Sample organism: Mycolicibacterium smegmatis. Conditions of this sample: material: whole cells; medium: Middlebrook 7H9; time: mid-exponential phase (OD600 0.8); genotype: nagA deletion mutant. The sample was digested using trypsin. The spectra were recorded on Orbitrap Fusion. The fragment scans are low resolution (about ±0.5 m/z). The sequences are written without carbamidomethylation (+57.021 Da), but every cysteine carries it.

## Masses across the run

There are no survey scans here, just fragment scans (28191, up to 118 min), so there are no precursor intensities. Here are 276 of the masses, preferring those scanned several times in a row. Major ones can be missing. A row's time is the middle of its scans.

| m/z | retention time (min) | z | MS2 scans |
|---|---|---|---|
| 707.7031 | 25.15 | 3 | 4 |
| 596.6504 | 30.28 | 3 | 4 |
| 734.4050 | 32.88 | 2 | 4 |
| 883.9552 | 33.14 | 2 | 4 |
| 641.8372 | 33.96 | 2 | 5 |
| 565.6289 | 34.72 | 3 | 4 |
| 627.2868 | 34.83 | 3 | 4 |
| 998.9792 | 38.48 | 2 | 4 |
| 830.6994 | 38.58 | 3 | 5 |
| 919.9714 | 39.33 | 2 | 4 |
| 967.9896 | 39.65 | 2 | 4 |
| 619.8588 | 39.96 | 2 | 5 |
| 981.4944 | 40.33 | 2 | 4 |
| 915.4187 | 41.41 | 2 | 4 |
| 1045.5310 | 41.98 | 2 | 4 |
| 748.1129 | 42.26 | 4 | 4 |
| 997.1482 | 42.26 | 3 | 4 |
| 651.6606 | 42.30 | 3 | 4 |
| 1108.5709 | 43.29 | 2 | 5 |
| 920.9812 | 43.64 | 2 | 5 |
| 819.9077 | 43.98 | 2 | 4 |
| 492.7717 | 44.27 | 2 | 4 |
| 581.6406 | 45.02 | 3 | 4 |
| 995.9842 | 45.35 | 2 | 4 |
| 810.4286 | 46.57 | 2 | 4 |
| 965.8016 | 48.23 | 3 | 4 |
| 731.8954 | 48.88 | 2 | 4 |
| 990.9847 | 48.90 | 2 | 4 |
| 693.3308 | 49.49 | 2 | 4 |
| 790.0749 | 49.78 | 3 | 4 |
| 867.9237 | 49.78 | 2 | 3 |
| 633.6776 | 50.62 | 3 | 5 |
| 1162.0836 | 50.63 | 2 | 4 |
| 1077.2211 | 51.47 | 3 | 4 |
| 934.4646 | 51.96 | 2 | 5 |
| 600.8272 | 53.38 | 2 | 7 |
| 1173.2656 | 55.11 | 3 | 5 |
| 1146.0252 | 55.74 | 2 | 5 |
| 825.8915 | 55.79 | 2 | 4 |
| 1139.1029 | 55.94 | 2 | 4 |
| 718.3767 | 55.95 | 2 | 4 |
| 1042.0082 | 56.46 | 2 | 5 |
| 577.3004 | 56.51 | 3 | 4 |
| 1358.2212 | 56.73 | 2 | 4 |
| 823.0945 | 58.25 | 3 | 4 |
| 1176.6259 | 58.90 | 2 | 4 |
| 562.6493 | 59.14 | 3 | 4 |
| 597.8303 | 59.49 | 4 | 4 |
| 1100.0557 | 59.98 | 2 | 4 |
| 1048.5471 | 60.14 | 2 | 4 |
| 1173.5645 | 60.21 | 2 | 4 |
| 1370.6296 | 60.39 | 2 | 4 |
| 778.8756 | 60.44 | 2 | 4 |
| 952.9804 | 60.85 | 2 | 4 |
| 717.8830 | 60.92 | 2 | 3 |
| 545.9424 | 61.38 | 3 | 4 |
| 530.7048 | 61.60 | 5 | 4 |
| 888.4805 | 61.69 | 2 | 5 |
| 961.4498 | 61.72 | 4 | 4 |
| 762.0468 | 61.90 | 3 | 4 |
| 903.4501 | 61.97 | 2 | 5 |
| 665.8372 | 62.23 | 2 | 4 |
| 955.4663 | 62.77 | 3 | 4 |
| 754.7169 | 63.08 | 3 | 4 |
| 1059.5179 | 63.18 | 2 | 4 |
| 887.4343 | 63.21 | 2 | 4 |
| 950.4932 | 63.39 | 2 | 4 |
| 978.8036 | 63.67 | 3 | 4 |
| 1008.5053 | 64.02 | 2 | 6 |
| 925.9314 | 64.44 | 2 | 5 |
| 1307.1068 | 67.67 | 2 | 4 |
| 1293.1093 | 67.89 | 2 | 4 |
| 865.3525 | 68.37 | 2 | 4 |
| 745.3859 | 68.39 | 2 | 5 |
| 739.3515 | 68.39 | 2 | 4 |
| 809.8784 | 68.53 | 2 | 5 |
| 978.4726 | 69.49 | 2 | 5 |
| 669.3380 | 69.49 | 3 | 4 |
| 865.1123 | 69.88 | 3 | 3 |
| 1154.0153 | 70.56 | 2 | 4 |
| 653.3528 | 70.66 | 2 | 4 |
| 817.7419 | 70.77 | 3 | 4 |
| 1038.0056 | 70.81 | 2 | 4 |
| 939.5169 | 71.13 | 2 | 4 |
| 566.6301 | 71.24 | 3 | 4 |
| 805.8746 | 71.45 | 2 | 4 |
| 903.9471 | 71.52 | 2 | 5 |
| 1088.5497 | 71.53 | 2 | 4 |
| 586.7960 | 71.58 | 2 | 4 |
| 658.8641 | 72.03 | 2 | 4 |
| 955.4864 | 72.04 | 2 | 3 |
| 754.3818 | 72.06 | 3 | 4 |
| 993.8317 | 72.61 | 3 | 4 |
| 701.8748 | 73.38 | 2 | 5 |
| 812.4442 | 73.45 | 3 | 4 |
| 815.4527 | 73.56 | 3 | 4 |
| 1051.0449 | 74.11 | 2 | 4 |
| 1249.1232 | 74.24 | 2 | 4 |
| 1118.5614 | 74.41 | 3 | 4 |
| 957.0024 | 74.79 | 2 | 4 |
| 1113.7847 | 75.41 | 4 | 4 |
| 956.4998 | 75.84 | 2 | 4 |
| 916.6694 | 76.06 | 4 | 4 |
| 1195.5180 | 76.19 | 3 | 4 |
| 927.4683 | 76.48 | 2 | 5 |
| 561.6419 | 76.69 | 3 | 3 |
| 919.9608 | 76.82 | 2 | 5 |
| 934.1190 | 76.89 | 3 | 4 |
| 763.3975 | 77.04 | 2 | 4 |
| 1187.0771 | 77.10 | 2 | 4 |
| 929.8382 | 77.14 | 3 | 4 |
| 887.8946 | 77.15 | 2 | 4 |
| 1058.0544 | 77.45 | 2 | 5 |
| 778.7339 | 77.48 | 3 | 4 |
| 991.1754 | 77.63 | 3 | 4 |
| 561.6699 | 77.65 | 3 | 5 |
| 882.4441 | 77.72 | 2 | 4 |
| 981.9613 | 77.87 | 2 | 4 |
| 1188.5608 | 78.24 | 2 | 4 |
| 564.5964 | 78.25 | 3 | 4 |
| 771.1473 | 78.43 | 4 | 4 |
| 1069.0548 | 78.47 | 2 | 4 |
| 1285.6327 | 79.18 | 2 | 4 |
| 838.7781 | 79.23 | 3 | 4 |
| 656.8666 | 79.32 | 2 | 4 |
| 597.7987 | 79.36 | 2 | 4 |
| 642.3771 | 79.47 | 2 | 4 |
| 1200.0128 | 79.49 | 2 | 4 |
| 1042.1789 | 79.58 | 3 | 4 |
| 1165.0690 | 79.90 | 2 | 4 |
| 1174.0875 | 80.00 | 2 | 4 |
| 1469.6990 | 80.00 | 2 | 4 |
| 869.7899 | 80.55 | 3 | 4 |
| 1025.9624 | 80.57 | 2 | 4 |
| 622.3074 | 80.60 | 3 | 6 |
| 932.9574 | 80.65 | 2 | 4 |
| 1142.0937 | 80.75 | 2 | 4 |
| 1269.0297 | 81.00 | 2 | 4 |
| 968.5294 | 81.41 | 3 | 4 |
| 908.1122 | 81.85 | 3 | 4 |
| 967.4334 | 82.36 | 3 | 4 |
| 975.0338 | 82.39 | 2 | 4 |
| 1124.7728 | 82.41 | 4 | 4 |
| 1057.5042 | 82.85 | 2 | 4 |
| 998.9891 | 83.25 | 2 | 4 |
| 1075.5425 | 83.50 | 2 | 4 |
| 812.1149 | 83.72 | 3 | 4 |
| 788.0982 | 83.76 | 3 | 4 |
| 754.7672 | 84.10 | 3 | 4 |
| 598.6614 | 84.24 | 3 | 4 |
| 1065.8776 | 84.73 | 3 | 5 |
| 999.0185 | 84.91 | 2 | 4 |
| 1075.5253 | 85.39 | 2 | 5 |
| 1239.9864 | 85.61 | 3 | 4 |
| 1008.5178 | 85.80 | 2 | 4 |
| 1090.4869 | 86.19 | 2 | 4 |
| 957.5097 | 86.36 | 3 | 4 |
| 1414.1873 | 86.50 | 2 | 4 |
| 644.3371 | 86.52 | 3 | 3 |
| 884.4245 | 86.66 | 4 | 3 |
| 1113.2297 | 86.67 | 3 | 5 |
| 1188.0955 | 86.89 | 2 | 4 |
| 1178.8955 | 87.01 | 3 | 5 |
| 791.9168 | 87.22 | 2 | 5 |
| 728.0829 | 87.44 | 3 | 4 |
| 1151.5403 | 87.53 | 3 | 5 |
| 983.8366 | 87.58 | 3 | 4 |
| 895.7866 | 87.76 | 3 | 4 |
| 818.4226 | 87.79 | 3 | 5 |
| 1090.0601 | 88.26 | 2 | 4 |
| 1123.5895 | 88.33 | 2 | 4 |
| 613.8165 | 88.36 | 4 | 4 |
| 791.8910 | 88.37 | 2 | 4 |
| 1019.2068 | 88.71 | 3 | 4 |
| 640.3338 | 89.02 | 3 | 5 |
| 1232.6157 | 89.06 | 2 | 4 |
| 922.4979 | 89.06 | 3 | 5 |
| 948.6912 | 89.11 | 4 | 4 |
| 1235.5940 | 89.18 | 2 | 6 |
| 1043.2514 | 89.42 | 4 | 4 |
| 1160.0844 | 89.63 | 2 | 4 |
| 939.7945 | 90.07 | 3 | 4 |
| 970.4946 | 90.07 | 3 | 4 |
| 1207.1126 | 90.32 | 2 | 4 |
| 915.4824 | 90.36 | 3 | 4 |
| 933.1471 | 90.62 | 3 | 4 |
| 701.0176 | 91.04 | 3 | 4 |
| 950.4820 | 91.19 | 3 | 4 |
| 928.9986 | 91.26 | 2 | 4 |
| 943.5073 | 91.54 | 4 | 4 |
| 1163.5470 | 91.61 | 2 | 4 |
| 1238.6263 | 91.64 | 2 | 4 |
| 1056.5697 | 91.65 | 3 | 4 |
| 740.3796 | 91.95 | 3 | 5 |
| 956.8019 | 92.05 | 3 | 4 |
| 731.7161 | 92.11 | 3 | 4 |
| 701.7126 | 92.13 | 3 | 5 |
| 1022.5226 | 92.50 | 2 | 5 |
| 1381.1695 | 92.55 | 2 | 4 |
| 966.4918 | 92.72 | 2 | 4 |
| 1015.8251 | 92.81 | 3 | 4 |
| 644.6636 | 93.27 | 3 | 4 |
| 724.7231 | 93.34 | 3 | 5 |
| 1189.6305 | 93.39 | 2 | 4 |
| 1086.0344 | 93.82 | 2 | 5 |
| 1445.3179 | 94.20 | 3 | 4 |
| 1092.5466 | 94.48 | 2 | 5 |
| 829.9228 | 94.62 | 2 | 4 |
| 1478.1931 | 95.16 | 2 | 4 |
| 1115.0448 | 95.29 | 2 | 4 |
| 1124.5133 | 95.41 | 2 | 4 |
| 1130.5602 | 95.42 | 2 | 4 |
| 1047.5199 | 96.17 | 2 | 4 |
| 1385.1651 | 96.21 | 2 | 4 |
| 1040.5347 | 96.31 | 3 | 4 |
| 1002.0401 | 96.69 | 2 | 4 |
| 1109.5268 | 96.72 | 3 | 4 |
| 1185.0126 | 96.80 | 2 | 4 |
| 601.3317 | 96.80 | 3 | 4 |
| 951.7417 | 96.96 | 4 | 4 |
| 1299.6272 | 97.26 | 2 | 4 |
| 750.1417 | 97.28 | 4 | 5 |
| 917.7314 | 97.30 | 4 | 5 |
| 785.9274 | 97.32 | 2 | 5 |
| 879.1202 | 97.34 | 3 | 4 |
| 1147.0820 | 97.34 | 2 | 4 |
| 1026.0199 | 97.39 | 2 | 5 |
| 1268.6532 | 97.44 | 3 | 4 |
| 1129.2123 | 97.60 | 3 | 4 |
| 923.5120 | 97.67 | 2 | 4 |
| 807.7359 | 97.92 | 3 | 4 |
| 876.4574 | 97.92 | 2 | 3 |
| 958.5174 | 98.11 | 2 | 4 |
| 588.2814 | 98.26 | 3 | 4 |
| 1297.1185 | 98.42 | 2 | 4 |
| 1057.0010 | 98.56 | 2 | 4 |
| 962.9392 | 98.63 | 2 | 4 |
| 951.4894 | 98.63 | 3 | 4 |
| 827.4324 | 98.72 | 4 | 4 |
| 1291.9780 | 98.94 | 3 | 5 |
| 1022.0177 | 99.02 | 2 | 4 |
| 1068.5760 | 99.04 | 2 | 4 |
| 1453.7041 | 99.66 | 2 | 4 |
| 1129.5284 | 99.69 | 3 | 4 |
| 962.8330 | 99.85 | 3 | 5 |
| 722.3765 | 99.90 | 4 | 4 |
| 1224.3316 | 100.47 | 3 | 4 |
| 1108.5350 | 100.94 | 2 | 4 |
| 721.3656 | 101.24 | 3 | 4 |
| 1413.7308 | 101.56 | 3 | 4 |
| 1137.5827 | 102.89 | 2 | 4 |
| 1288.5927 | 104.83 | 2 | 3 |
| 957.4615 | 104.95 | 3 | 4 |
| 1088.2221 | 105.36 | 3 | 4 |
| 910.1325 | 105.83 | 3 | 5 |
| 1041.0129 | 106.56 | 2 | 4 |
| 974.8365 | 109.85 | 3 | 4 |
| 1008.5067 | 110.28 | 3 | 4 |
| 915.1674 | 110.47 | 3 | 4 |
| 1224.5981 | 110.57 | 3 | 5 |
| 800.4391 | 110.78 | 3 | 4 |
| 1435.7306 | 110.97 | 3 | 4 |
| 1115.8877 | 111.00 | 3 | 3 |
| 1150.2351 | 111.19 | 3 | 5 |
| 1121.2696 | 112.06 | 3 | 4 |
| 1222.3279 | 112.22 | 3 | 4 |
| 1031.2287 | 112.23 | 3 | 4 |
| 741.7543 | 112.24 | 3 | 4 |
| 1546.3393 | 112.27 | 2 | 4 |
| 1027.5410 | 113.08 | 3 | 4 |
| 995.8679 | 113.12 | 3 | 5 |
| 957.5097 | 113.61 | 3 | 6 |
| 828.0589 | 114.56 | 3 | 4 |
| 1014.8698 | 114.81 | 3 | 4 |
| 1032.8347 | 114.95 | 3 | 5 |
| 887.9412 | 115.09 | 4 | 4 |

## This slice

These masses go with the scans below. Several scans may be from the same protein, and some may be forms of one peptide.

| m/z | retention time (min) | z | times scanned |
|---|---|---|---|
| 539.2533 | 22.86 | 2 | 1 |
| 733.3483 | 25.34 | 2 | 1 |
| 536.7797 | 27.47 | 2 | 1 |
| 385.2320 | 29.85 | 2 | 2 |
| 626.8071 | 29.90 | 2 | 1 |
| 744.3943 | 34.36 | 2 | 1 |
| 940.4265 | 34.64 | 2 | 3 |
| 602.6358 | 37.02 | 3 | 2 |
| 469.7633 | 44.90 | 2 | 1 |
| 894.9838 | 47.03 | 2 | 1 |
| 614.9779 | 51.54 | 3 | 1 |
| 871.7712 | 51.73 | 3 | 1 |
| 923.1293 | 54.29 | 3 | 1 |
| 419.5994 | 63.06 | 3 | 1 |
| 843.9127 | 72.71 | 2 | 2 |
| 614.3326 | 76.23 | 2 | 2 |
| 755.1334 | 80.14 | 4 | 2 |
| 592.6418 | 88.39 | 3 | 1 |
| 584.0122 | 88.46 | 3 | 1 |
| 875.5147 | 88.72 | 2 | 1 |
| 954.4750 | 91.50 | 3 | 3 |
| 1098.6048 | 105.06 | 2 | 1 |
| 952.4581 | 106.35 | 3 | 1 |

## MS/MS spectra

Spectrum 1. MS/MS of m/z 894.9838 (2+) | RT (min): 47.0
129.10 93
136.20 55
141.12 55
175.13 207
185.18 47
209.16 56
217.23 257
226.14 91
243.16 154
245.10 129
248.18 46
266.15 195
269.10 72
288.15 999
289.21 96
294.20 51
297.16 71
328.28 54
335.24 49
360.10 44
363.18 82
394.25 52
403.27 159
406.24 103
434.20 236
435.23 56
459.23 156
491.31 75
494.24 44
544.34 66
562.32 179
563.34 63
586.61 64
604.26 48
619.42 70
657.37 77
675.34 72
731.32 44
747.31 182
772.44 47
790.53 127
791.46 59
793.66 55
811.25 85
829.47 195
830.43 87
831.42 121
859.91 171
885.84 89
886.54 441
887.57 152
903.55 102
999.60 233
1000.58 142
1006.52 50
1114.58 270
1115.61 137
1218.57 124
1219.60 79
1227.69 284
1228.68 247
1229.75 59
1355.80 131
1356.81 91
Top hit: APGAHKLDIGPITDDIR
Certainty: 99%
Protein: Long-chain-fatty-acid--AMP ligase FadD32 (fadD32, A0R618)
Ion assignments: 141.12 a2, 175.13 y1, 209.16 b3-NH3, 226.14 b3, 269.10 a4, 288.15 y2, 297.16 b4, 403.27 y3, 406.24 a5, 434.20 b5, 435.23 b5 isotope, 491.31 y9-H2O++, 544.34 b6-H2O, 562.32 b6, 563.34 b6 isotope, 619.42 y5, 657.37 b7-H2O, 675.34 b7, 772.44 b8-H2O, 790.53 b8, 791.46 b8 isotope, 811.25 y15++, 829.47 y7, 830.43 y7 isotope, 885.84 prec-H2O++, 903.55 b9, 999.60 y9, 1000.58 y9 isotope, 1114.58 y10, 1115.61 y10 isotope, 1227.69 y11, 1228.68 y11 isotope, 1355.80 y12, 1356.81 y12 isotope

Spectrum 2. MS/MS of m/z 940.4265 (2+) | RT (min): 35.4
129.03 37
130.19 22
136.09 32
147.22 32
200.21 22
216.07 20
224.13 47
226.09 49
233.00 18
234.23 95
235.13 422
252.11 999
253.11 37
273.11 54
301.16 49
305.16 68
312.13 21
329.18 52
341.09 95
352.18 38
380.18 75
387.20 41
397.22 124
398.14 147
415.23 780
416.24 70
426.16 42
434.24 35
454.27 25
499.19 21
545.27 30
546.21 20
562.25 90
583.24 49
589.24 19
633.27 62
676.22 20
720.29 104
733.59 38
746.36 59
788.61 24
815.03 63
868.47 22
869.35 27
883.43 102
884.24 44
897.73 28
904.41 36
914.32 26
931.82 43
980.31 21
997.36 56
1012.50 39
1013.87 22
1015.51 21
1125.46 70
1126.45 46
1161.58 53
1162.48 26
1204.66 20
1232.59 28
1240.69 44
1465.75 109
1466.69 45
Top hit: NHYPQDLEYSAQEASK
Certainty: 99%
Protein: Long-chain-fatty-acid--AMP ligase FadD32 (fadD32, A0R618)
Ion assignments: 129.03 y1-H2O, 136.09 imm Y, 147.22 y1, 216.07 y2-H2O, 224.13 a2, 234.23 y2, 235.13 b2-NH3, 252.11 b2, 305.16 y3, 387.20 a3, 397.22 b3-H2O, 398.14 b3-NH3, 415.23 b3, 434.24 y4, 545.27 y5-NH3, 562.25 y5, 633.27 y6, 720.29 y7, 868.47 b7, 883.43 y8, 884.24 y8 isotope, 980.31 b8-NH3, 997.36 b8, 1012.50 y9, 1125.46 y10, 1126.45 y10 isotope, 1240.69 y11, 1465.75 y13, 1466.69 y13 isotope

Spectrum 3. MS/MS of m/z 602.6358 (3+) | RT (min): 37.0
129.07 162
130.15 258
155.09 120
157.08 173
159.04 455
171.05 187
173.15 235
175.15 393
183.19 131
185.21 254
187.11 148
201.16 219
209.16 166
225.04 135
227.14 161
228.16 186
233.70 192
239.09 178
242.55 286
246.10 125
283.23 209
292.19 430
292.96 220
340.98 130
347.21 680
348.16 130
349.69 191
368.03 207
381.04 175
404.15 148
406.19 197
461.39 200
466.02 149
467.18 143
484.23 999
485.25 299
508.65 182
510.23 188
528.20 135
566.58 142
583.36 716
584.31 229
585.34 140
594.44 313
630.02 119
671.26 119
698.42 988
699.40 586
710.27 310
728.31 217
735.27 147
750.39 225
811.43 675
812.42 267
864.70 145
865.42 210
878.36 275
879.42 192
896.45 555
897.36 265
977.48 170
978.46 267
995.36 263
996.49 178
Top hit: EAFAHDGPAVIDVHTAR
Certainty: 99%
Protein: Pyruvate dehydrogenase [ubiquinone] (poxB, A0QUP4)
Ion assignments: 157.08 y1-H2O, 173.15 a2, 175.15 y1, 201.16 b2, 228.16 y2-H2O, 246.10 y2, 292.19 y5++, 347.21 y3, 349.69 y6++, 404.15 b8-H2O++, 484.23 y4, 485.25 y4 isotope, 583.36 y5, 584.31 y5 isotope, 671.26 b6, 698.42 y6, 699.40 y6 isotope, 710.27 b7-H2O, 728.31 b7, 811.43 y7, 812.42 y7 isotope, 878.36 b9-H2O, 879.42 b9-H2O isotope, 896.45 b9, 897.36 b9 isotope, 977.48 b10-H2O

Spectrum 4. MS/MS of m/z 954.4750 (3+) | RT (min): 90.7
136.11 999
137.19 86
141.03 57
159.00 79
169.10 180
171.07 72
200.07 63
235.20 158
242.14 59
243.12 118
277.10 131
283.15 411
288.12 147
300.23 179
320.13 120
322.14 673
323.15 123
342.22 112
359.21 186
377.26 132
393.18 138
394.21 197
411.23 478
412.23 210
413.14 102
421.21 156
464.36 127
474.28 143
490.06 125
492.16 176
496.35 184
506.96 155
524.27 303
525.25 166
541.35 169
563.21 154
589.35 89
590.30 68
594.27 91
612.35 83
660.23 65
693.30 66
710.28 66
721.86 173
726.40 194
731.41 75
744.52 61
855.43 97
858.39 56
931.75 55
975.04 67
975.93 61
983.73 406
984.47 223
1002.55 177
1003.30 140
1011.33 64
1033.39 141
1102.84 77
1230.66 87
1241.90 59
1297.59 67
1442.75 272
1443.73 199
Top hit: TGYVAAFSVPANQLPDEVFENAHSGIK
Certainty: 99%
Protein: Long-chain-fatty-acid--AMP ligase FadD32 (fadD32, A0R618)
Ion assignments: 136.11 imm Y, 141.03 b2-H2O, 159.00 b2, 242.14 y2-H2O, 300.23 y3-NH3, 322.14 b3, 393.18 a4, 421.21 b4, 474.28 b5-H2O, 492.16 b5, 524.27 y5-NH3, 541.35 y5, 563.21 b6, 612.35 y6, 693.30 b7-NH3, 721.86 y13++, 726.40 y7, 855.43 y8, 983.73 y18++, 984.47 y9-H2O, 1002.55 y9, 1033.39 y19++, 1230.66 y11, 1442.75 y13, 1443.73 y13 isotope

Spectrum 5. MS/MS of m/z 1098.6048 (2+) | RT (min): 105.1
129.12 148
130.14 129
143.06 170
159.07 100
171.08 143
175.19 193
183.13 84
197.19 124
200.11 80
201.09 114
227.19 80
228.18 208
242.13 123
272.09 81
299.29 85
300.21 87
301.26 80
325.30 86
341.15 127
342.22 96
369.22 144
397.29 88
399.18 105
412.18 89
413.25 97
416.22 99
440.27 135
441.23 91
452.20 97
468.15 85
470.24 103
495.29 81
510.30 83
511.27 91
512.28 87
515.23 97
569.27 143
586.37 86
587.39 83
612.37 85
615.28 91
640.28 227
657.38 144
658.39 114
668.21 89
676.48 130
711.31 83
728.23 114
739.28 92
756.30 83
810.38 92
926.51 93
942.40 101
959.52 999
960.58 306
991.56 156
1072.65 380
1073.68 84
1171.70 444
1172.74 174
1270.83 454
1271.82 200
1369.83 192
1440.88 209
Top hit: AAVEDNGVAVVVIPGEIFLQR
Certainty: 99%
Protein: Pyruvate dehydrogenase [ubiquinone] (poxB, A0QUP4)
Ion assignments: 143.06 b2, 175.19 y1, 242.13 b3, 416.22 y3, 468.15 b5-H2O, 586.37 y10++, 640.28 b7-NH3, 657.38 b7, 676.48 y5, 739.28 b8-NH3, 756.30 b8, 810.38 b9-NH3, 926.51 b10, 959.52 y8, 960.58 y8 isotope, 1072.65 y9, 1073.68 y9 isotope, 1171.70 y10, 1172.74 y10 isotope, 1270.83 y11, 1271.82 y11 isotope, 1369.83 y12, 1440.88 y13

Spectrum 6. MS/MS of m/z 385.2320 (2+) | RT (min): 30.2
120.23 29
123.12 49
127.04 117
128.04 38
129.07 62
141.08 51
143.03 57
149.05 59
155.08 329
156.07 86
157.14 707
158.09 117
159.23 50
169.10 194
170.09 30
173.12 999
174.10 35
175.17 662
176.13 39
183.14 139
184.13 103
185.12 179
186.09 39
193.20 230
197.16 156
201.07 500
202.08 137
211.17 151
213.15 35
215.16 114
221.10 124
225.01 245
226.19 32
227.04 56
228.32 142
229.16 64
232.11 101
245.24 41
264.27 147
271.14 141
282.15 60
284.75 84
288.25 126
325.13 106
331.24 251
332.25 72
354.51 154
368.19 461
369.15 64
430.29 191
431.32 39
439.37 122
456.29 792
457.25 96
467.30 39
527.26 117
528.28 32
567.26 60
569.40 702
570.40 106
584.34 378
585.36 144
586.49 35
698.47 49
Top hit: AEIAPLR
Certainty: 98%
Protein: Flavin-dependent thymidylate synthase (thyX, A0QVT0)
Ion assignments: 157.14 y1-H2O, 173.12 a2, 175.17 y1, 183.14 b2-H2O, 201.07 b2, 288.25 y2, 456.29 y4, 457.25 y4 isotope, 569.40 y5, 570.40 y5 isotope, 698.47 y6

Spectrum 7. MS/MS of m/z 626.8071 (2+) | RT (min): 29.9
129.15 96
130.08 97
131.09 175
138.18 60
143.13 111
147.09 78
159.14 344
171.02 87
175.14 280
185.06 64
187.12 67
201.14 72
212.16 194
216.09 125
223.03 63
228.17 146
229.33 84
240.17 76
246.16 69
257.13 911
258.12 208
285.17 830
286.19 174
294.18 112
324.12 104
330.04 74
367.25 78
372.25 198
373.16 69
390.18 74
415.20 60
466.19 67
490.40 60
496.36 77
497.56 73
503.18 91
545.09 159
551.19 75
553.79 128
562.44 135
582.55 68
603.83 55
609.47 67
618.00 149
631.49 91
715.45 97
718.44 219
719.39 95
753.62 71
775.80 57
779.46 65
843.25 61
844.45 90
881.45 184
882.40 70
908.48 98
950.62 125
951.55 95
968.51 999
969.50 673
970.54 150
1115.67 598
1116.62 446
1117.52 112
Top hit: HFSYSQLSQR
Certainty: 99%
Protein: Flavin-dependent thymidylate synthase (thyX, A0QVT0)
Ion assignments: 175.14 y1, 257.13 a2, 285.17 b2, 372.25 b3, 390.18 y3, 618.00 prec-H2O++, 631.49 y5, 718.44 y6, 719.39 y6 isotope, 881.45 y7, 882.40 y7 isotope, 968.51 y8, 969.50 y8 isotope, 1115.67 y9, 1116.62 y9 isotope

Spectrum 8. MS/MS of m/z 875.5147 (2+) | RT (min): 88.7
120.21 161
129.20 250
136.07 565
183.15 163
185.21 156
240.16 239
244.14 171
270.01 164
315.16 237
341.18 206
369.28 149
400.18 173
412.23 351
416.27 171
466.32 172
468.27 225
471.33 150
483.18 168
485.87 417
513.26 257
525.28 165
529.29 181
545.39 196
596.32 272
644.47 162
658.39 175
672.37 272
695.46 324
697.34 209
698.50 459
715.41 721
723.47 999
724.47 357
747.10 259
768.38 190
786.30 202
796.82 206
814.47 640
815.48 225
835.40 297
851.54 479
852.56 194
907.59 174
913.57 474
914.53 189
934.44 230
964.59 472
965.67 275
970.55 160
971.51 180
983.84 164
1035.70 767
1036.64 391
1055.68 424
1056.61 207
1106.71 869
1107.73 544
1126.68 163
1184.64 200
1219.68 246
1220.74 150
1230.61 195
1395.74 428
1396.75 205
Top hit: GTVGDTLAALQPLLRPK
Certainty: 99%
Protein: Pyruvate dehydrogenase [ubiquinone] (poxB, A0QUP4)
Ion assignments: 240.16 b3-H2O, 244.14 y2, 315.16 b4, 400.18 y3, 412.23 b5-H2O, 513.26 b6-H2O or y4, 644.47 b7, 697.34 b8-H2O, 715.41 b8, 723.47 y6, 724.47 y6 isotope, 747.10 y14++, 768.38 b9-H2O, 786.30 b9, 851.54 y7, 852.56 y7 isotope, 964.59 y8, 965.67 y8 isotope, 1035.70 y9, 1036.64 y9 isotope, 1106.71 y10, 1107.73 y10 isotope, 1219.68 b13-H2O or y11

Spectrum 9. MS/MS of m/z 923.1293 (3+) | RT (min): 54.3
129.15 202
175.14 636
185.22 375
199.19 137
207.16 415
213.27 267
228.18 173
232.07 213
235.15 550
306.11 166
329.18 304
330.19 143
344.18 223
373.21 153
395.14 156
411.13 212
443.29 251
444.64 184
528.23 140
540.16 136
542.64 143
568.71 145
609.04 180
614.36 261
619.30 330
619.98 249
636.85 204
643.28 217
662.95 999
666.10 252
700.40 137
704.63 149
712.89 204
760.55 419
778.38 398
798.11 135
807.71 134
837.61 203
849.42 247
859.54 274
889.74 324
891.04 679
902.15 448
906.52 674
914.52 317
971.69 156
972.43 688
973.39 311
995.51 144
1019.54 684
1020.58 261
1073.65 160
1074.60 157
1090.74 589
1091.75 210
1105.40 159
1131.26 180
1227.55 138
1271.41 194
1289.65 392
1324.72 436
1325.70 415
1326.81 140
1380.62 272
Top hit: LLGSFNHGTM(ox)ANALPHAIGAQSAYPGR
Certainty: 99%
Protein: a variant or close relative of Pyruvate dehydrogenase [ubiquinone] (poxB, A0QUP4)
Ion assignments: 175.14 y1, 199.19 a2, 232.07 y2, 329.18 y3, 662.95 y13++, 666.10 b13++, 712.89 y21+++, 778.38 y7, 849.42 y8, 906.52 y9, 971.69 y19++, 995.51 b20++, 1019.54 y10, 1020.58 y10 isotope, 1073.65 y11-NH3, 1090.74 y11, 1091.75 y11 isotope, 1227.55 y12, 1271.41 y25++, 1324.72 y13, 1325.70 y13 isotope

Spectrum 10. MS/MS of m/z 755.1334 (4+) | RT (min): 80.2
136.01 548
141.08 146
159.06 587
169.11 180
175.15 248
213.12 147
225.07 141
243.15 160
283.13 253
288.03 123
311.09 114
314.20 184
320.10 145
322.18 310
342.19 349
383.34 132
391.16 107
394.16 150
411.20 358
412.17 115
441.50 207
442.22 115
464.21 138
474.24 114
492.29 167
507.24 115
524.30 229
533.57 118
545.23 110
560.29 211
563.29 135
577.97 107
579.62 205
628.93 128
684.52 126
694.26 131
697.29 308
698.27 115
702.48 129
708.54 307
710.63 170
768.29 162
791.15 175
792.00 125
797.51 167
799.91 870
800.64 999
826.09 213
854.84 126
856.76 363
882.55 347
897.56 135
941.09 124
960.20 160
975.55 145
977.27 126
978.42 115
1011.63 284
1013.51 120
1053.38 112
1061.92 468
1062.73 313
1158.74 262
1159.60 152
Against scan 4, the neutral mass is about 156.10 Da heavier. The peaks in common include scan 4's b2, b3, b5 and b6. Shifted by that mass: that scan's y5 to 697.29 (y6 here), y6 to 768.29 (y7 here), y7 to 882.55 (y8 here), y8 to 1011.63 (y9 here), y9 to 1158.74 (y10 here).
Top hit: TGYVAAFSVPANQLPDEVFENAHSGIKR
Certainty: 99%
Protein: Long-chain-fatty-acid--AMP ligase FadD32 (fadD32, A0R618)
Ion assignments: 136.01 imm Y, 141.08 b2-H2O, 159.06 b2, 175.15 y1, 322.18 b3, 474.24 b5-H2O, 492.29 b5, 545.23 b6-H2O, 560.29 y5, 563.29 b6, 697.29 y6, 698.27 y6 isotope, 710.63 b14++ or b7, 768.29 y7, 797.51 b8, 799.91 y14++, 856.76 y15++, 882.55 y8, 975.55 b10-H2O, 1011.63 y9, 1013.51 y18++, 1061.92 y19++, 1158.74 y10, 1159.60 y10 isotope

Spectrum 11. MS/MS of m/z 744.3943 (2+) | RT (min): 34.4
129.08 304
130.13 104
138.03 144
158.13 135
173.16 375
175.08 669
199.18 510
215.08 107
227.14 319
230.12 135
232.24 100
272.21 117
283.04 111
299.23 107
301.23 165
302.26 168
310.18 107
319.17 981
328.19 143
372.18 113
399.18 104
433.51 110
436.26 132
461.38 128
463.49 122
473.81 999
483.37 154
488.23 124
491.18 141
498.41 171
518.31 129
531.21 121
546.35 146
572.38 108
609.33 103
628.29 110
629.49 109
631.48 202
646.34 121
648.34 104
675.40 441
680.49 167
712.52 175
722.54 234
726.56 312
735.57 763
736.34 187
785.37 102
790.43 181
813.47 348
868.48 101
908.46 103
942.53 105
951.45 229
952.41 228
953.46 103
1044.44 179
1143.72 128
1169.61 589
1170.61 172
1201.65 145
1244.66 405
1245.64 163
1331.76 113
Top hit: IITVDRDQ(deam)LNSGR
Certainty: 70%
Not ruled out: IITVDRDQLN(deam)SGR 30%
Too few site-determining ions to place the modification firmly.
Protein: Long-chain-fatty-acid--AMP ligase FadD32 (fadD32, A0R618)
Ion assignments (best match): 158.13 y1-NH3, 175.08 y1, 199.18 a2, 215.08 y2-NH3, 227.14 b2, 232.24 y2, 301.23 y3-H2O, 310.18 b3-H2O, 319.17 y3, 328.19 b3, 473.81 y8++, 531.21 y9++, 546.35 y5, 631.48 y11++, 675.40 y6, 680.49 b6-H2O, 735.57 prec-H2O++, 790.43 y7, 813.47 b7, 942.53 b8, 1044.44 y9-NH3, 1169.61 b10, 1170.61 b10 isotope

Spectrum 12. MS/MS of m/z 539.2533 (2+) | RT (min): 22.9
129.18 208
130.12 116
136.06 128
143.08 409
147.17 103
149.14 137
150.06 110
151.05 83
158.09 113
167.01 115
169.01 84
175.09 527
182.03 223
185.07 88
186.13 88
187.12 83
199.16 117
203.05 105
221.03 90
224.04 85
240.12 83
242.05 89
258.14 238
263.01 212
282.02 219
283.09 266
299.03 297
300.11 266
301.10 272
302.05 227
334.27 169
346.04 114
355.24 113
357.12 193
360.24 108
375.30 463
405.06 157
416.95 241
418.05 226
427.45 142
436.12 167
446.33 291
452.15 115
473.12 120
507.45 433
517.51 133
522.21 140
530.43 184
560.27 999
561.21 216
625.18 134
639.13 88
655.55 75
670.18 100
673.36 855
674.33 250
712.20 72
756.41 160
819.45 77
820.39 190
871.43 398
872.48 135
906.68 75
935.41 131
Top hit: AADM(ox)LNAAER
Certainty: 99%
Protein: Pyruvate dehydrogenase [ubiquinone] (poxB, A0QUP4)
Ion assignments: 143.08 b2, 158.09 y1-NH3, 175.09 y1, 240.12 b3-H2O, 258.14 b3, 375.30 y3, 405.06 b4, 446.33 y4, 530.43 prec-H2O++, 560.27 y5, 561.21 y5 isotope, 655.55 y6-H2O, 673.36 y6, 674.33 y6 isotope, 756.41 b8-H2O, 820.39 y7, 935.41 y8

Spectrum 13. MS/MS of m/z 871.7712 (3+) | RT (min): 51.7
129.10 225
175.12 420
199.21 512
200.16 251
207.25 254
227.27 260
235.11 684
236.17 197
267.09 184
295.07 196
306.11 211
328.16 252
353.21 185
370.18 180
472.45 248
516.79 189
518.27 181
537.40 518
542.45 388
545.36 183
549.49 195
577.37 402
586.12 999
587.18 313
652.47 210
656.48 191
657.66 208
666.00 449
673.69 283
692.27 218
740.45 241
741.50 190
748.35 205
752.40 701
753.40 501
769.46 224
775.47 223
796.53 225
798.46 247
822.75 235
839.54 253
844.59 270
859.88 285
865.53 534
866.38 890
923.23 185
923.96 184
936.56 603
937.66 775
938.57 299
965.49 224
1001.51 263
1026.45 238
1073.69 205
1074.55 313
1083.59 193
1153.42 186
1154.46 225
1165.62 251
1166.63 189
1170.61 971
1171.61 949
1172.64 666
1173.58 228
Top hit: LLGSFNHGTM(ox)ANALPHAIGAQSAYR
Certainty: 99%
Protein: Pyruvate dehydrogenase [ubiquinone] (poxB, A0QUP4)
Ion assignments: 175.12 y1, 199.21 a2, 227.27 b2, 518.27 b5, 537.40 y10++, 586.12 y11++, 666.00 b13++, 752.40 y7, 769.46 b7, 796.53 y23+++, 798.46 a8, 839.54 b16++, 865.53 y8, 923.23 y18++, 936.56 y9, 1073.69 y10, 1074.55 b10, 1165.62 y22++, 1170.61 y11

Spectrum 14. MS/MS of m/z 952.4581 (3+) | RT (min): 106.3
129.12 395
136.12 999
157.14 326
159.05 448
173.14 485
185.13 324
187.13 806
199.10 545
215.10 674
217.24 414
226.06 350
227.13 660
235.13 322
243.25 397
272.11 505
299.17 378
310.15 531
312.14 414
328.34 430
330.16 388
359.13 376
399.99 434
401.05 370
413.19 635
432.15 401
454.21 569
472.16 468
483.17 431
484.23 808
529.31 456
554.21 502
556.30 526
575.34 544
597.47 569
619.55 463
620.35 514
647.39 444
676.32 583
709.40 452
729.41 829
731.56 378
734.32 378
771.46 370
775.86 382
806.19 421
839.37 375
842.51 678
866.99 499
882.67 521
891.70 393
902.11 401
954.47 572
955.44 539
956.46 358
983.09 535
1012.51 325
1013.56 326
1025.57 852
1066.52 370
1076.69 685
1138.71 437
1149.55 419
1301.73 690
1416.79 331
Top hit: GKEFIEYDNPFDVGMTGLLGFASGYK
Certainty: 90%
Protein: Pyruvate dehydrogenase [ubiquinone] (poxB, A0QUP4)
Ion assignments: 129.12 y1-H2O, 136.12 imm Y, 310.15 y2, 454.21 y4, 575.34 b5, 597.47 b10++, 729.41 y7, 842.51 y8, 1012.51 y10, 1076.69 y20++, 1301.73 y13

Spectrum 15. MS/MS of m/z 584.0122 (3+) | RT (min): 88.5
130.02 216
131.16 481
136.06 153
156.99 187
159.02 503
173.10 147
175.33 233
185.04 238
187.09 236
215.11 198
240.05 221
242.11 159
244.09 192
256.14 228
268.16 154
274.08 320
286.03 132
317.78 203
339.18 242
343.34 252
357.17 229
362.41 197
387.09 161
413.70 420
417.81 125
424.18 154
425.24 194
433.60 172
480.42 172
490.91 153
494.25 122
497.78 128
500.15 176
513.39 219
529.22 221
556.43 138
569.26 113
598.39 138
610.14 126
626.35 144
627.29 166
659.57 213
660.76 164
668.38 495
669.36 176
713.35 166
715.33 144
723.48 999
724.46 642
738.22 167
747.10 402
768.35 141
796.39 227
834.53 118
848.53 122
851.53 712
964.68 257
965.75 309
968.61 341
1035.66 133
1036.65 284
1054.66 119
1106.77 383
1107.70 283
Same neutral mass as scan 8, at another charge and at about the same time. The peaks in common include that scan's b8, y2, y6, y7, y8, y9, y10 and y14++.
Top hit: GTVGDTLAALQPLLRPK
Certainty: 99%
Protein: Pyruvate dehydrogenase [ubiquinone] (poxB, A0QUP4)
Ion assignments: 131.16 a2, 159.02 b2, 240.05 b3-H2O, 244.09 y2, 362.41 y6++, 513.39 y4, 626.35 y5 or b7-H2O, 715.33 b8, 723.48 y6, 747.10 y14++, 796.39 y15++, 834.53 y7-NH3, 851.53 y7, 964.68 y8, 1035.66 y9, 1106.77 y10, 1107.70 y10 isotope

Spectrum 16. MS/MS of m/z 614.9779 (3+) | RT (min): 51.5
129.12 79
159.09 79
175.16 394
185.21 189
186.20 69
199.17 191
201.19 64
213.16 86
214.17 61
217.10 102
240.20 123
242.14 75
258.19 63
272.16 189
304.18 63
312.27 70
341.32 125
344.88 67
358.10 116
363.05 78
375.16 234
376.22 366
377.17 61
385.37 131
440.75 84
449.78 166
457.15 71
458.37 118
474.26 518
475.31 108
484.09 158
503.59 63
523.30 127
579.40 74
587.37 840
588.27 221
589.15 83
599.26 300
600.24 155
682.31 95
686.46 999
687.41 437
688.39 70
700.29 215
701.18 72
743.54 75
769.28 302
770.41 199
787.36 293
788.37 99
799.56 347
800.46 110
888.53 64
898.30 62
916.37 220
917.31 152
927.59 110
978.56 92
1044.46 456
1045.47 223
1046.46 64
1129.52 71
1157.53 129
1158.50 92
Top hit: RDPDDTSEQLVIVAER
Certainty: 99%
Protein: Long-chain-fatty-acid--AMP ligase FadD32 (fadD32, A0R618)
Ion assignments: 129.12 a1, 175.16 y1, 185.21 b3++, 272.16 b2, 304.18 y2, 358.10 y3-NH3, 375.16 y3, 449.78 b8-H2O++, 474.26 y4, 475.31 y4 isotope, 484.09 b4, 579.40 b10++, 587.37 y5, 588.27 y5 isotope, 599.26 b5, 600.24 b5 isotope, 682.31 b6-H2O, 686.46 y6, 687.41 y6 isotope, 700.29 b6, 701.18 b6 isotope, 769.28 b7-H2O, 787.36 b7, 788.37 b7 isotope, 799.56 y7, 800.46 y7 isotope, 898.30 b8-H2O, 916.37 b8, 917.31 b8 isotope, 927.59 y8, 1044.46 b9, 1045.47 b9 isotope, 1157.53 b10, 1158.50 b10 isotope

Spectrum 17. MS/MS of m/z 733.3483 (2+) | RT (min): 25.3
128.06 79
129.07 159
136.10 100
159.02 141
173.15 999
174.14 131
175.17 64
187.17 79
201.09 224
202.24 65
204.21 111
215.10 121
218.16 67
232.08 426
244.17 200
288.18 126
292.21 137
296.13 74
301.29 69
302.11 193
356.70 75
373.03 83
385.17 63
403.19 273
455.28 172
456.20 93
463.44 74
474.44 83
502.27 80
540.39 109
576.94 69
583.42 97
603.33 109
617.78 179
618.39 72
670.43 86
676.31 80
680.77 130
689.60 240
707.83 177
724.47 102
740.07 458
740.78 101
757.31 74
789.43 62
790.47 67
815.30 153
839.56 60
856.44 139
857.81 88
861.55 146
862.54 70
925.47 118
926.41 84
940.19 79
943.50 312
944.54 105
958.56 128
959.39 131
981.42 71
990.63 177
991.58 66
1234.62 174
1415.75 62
Top hit: ACYQSWSKPNPK
Certainty: 99%
Protein: Flavin-dependent thymidylate synthase (thyX, A0QVT0)
Ion assignments: 129.07 y1-H2O, 136.10 imm Y, 159.02 imm W, 204.21 a2, 232.08 b2, 244.17 y2, 455.28 y4, 463.44 y8-H2O++, 583.42 y5, 617.78 y10++, 670.43 y6, 724.47 prec-H2O++, 839.56 y7-NH3, 856.44 y7, 925.47 y8-H2O, 926.41 y8-H2O isotope, 943.50 y8, 944.54 y8 isotope, 1234.62 y10

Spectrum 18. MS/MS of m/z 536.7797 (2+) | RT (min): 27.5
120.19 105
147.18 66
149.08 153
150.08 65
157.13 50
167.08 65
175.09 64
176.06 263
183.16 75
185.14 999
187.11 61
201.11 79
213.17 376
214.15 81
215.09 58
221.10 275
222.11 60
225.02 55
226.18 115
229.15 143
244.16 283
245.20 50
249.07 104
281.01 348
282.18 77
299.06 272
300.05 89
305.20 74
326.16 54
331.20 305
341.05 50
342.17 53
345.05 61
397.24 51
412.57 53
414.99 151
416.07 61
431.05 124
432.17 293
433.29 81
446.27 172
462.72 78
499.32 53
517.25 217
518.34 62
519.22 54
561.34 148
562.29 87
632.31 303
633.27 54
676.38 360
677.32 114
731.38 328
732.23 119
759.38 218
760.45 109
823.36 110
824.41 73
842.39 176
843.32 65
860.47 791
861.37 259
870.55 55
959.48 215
Top hit: IVEVDADSPK
Certainty: 99%
Protein: Long-chain-fatty-acid--AMP ligase FadD32 (fadD32, A0R618)
Ion assignments: 147.18 y1, 185.14 a2, 213.17 b2, 226.18 y2-H2O, 244.16 y2, 331.20 y3, 342.17 b3, 446.27 y4, 499.32 y5-H2O, 517.25 y5, 518.34 y5 isotope, 632.31 y6, 633.27 y6 isotope, 731.38 y7, 732.23 y7 isotope, 842.39 y8-H2O, 860.47 y8, 861.37 y8 isotope, 959.48 y9

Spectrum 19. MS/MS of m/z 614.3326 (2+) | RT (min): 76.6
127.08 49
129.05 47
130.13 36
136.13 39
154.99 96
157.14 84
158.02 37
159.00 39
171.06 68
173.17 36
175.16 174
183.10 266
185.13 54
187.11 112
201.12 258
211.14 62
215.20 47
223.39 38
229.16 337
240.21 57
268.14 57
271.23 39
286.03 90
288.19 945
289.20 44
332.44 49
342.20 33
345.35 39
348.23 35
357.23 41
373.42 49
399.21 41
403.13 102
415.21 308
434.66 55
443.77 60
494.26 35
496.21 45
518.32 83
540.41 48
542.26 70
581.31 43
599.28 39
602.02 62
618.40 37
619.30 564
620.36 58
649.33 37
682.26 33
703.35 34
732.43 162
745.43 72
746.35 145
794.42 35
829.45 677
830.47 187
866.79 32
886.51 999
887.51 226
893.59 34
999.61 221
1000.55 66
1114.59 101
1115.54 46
Against scan 1, this peptide measures about 561.30 Da lighter. Recurring here: scan 1's y1, y2, y3, y5, y7, y9 and y10. Shifted by that mass: that scan's b8 to 229.16 (b2 here), b9 to 342.20 (b3 here).
Top hit: LDIGPITDDIR
Certainty: 99%
Protein: Long-chain-fatty-acid--AMP ligase FadD32 (fadD32, A0R618)
Ion assignments: 157.14 y1-H2O, 175.16 y1, 201.12 a2, 211.14 b2-H2O, 229.16 b2, 271.23 y2-NH3, 288.19 y2, 342.20 b3, 399.21 b4, 403.13 y3, 415.21 y7++, 443.77 y8++, 496.21 b5, 518.32 y4, 619.30 y5, 620.36 y5 isotope, 732.43 y6, 829.45 y7, 830.47 y7 isotope, 886.51 y8, 887.51 y8 isotope, 999.61 y9, 1000.55 y9 isotope, 1114.59 y10, 1115.54 y10 isotope

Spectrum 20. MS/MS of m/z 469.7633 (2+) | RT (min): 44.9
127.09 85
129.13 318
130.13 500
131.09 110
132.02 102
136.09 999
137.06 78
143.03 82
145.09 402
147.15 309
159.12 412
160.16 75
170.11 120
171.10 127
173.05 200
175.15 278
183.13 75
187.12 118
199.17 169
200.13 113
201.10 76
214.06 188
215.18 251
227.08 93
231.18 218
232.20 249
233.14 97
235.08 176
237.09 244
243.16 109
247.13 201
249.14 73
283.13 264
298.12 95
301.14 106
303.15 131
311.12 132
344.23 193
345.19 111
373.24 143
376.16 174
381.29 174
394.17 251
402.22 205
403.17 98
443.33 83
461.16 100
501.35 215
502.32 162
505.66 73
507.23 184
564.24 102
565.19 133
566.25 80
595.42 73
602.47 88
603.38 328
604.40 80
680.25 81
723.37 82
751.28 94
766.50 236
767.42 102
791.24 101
Top hit: ATYTELLK
Certainty: 99%
Protein: Flavin-dependent thymidylate synthase (thyX, A0QVT0)
Ion assignments: 129.13 y1-H2O, 130.13 y1-NH3, 136.09 imm Y, 145.09 a2, 147.15 y1, 173.05 b2, 373.24 y3, 603.38 y5, 604.40 y5 isotope, 766.50 y6, 767.42 y6 isotope

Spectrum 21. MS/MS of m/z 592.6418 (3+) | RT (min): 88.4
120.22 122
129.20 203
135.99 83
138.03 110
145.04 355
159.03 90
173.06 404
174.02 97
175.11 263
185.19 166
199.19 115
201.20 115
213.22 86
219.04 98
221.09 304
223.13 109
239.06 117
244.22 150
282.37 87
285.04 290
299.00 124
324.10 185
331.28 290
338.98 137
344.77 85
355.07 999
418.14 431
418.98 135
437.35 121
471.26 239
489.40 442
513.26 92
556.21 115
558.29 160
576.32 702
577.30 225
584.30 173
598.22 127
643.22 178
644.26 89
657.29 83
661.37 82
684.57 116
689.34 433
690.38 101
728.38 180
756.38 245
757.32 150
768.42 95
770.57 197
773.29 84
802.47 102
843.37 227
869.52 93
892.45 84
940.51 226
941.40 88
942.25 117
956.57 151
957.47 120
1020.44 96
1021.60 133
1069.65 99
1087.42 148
Top hit: ATFADHIIAM(ox)LSASGVR
Certainty: 99%
Protein: Pyruvate dehydrogenase [ubiquinone] (poxB, A0QUP4)
Ion assignments: 120.22 imm F, 145.04 a2, 173.06 b2, 175.11 y1, 331.28 y3, 418.14 y4, 489.40 y5, 558.29 y6-H2O or y11-H2O++, 576.32 y6, 577.30 y6 isotope, 643.22 b6, 689.34 y7, 690.38 y7 isotope, 728.38 a7, 756.38 b7, 757.32 b7 isotope, 802.47 y15++, 869.52 b8, 940.51 b9, 941.40 b9 isotope

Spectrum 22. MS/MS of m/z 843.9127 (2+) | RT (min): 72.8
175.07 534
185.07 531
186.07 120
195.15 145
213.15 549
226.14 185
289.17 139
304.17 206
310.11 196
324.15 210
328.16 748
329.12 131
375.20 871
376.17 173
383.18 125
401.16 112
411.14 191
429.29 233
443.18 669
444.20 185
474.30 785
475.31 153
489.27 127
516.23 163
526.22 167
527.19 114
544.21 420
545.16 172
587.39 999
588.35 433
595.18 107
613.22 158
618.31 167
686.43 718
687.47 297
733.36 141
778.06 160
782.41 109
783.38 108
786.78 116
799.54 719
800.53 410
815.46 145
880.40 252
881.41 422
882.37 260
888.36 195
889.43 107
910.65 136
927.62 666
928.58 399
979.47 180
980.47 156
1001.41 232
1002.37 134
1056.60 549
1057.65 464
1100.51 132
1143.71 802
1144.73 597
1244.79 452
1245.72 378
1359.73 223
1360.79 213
Relative to scan 16, this peptide measures about 156.10 Da lighter. Recurring here: that scan's y1, y2, y3, y4, y5, y6, y7 and y8. Shifted by that mass: scan 16's b4 to 328.16 (b3 here), b5 to 443.18 (b4 here), b6 to 544.21 (b5 here), b9 to 888.36 (b8 here), b10 to 1001.41 (b9 here).
Top hit: DPDDTSEQLVIVAER
Certainty: 99%
Protein: Long-chain-fatty-acid--AMP ligase FadD32 (fadD32, A0R618)
Ion assignments: 175.07 y1, 185.07 a2, 195.15 b2-H2O, 213.15 b2, 304.17 y2, 310.11 b3-H2O, 328.16 b3, 375.20 y3, 376.17 y3 isotope, 443.18 b4, 444.20 b4 isotope, 474.30 y4, 475.31 y4 isotope, 516.23 a5, 526.22 b5-H2O, 544.21 b5, 545.16 b5 isotope, 587.39 y5, 588.35 y5 isotope, 613.22 b6-H2O, 686.43 y6, 687.47 y6 isotope, 799.54 y7, 800.53 y7 isotope, 888.36 b8, 889.43 b8 isotope, 927.62 y8, 928.58 y8 isotope, 1001.41 b9, 1002.37 b9 isotope, 1056.60 y9, 1057.65 y9 isotope, 1100.51 b10, 1143.71 y10, 1144.73 y10 isotope, 1244.79 y11, 1245.72 y11 isotope, 1359.73 y12, 1360.79 y12 isotope

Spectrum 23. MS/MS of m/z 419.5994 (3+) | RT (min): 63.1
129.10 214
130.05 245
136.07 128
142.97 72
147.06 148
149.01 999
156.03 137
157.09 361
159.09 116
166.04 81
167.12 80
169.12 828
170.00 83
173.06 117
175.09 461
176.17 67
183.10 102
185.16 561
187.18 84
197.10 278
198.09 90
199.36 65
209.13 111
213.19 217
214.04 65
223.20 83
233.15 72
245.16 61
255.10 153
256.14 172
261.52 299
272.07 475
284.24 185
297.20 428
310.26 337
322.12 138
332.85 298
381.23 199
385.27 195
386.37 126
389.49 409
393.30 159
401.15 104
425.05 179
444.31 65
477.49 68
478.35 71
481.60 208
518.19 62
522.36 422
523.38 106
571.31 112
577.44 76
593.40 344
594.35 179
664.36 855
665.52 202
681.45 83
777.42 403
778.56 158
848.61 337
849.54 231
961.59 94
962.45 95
Top hit: VPVLAIAAHIPR
Certainty: 99%
Protein: Pyruvate dehydrogenase [ubiquinone] (poxB, A0QUP4)
Ion assignments: 157.09 y1-H2O, 169.12 a2, 175.09 y1, 197.10 b2, 255.10 y2-NH3, 272.07 y2, 297.20 b6++, 332.85 y6++ or b7++, 385.27 y3, 389.49 y7++, 425.05 y8++, 481.60 y9++, 522.36 y4, 523.38 y4 isotope, 593.40 y5 or b6, 664.36 y6, 665.52 y6 isotope, 777.42 y7, 778.56 y7 isotope, 848.61 y8, 849.54 y8 isotope, 961.59 y9

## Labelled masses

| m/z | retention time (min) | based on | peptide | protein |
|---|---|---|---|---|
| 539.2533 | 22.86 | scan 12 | AADM(ox)LNAAER | poxB |
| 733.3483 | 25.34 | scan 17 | ACYQSWSKPNPK | thyX |
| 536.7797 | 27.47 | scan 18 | IVEVDADSPK | fadD32 |
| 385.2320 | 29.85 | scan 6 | AEIAPLR | thyX |
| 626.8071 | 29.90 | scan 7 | HFSYSQLSQR | thyX |
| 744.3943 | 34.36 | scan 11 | IITVDRDQ(deam)LNSGR (site uncertain) | fadD32 |
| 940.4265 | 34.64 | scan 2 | NHYPQDLEYSAQEASK | fadD32 |
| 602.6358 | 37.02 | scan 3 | EAFAHDGPAVIDVHTAR | poxB |
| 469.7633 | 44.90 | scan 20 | ATYTELLK | thyX |
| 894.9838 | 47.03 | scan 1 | APGAHKLDIGPITDDIR | fadD32 |
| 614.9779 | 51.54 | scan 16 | RDPDDTSEQLVIVAER | fadD32 |
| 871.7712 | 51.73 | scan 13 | LLGSFNHGTM(ox)ANALPHAIGAQSAYR | poxB |
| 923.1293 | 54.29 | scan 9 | LLGSFNHGTM(ox)ANALPHAIGAQSAYPGR | a variant or close relative of poxB |
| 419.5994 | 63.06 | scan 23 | VPVLAIAAHIPR | poxB |
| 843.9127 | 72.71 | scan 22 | DPDDTSEQLVIVAER | fadD32 |
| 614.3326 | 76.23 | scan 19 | LDIGPITDDIR | fadD32 |
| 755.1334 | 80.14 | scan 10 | TGYVAAFSVPANQLPDEVFENAHSGIKR | fadD32 |
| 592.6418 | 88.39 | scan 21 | ATFADHIIAM(ox)LSASGVR | poxB |
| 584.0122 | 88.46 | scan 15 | GTVGDTLAALQPLLRPK | poxB |
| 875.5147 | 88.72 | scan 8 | GTVGDTLAALQPLLRPK | poxB |
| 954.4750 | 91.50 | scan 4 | TGYVAAFSVPANQLPDEVFENAHSGIK | fadD32 |
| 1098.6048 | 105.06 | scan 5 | AAVEDNGVAVVVIPGEIFLQR | poxB |
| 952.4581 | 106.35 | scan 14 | GKEFIEYDNPFDVGMTGLLGFASGYK | poxB |

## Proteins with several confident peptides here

- Scans 1, 2, 4, 10, 11, 16, 18, 19 and 22: 9 peptides of Long-chain-fatty-acid--AMP ligase FadD32 (fadD32, A0R618). These scans cover residues 363-385, 494-509 and 513-572 of its 630 residues.
- Scans 3, 5, 8, 9, 12, 13, 14, 15, 21 and 23: 9 peptides of Pyruvate dehydrogenase [ubiquinone] (poxB, A0QUP4) or of its close relatives.
- Scans 6, 7, 17 and 20: 4 peptides of Flavin-dependent thymidylate synthase (thyX, A0QVT0). These scans cover residues 2-8, 42-53, 98-107 and 141-148 of its 250 residues.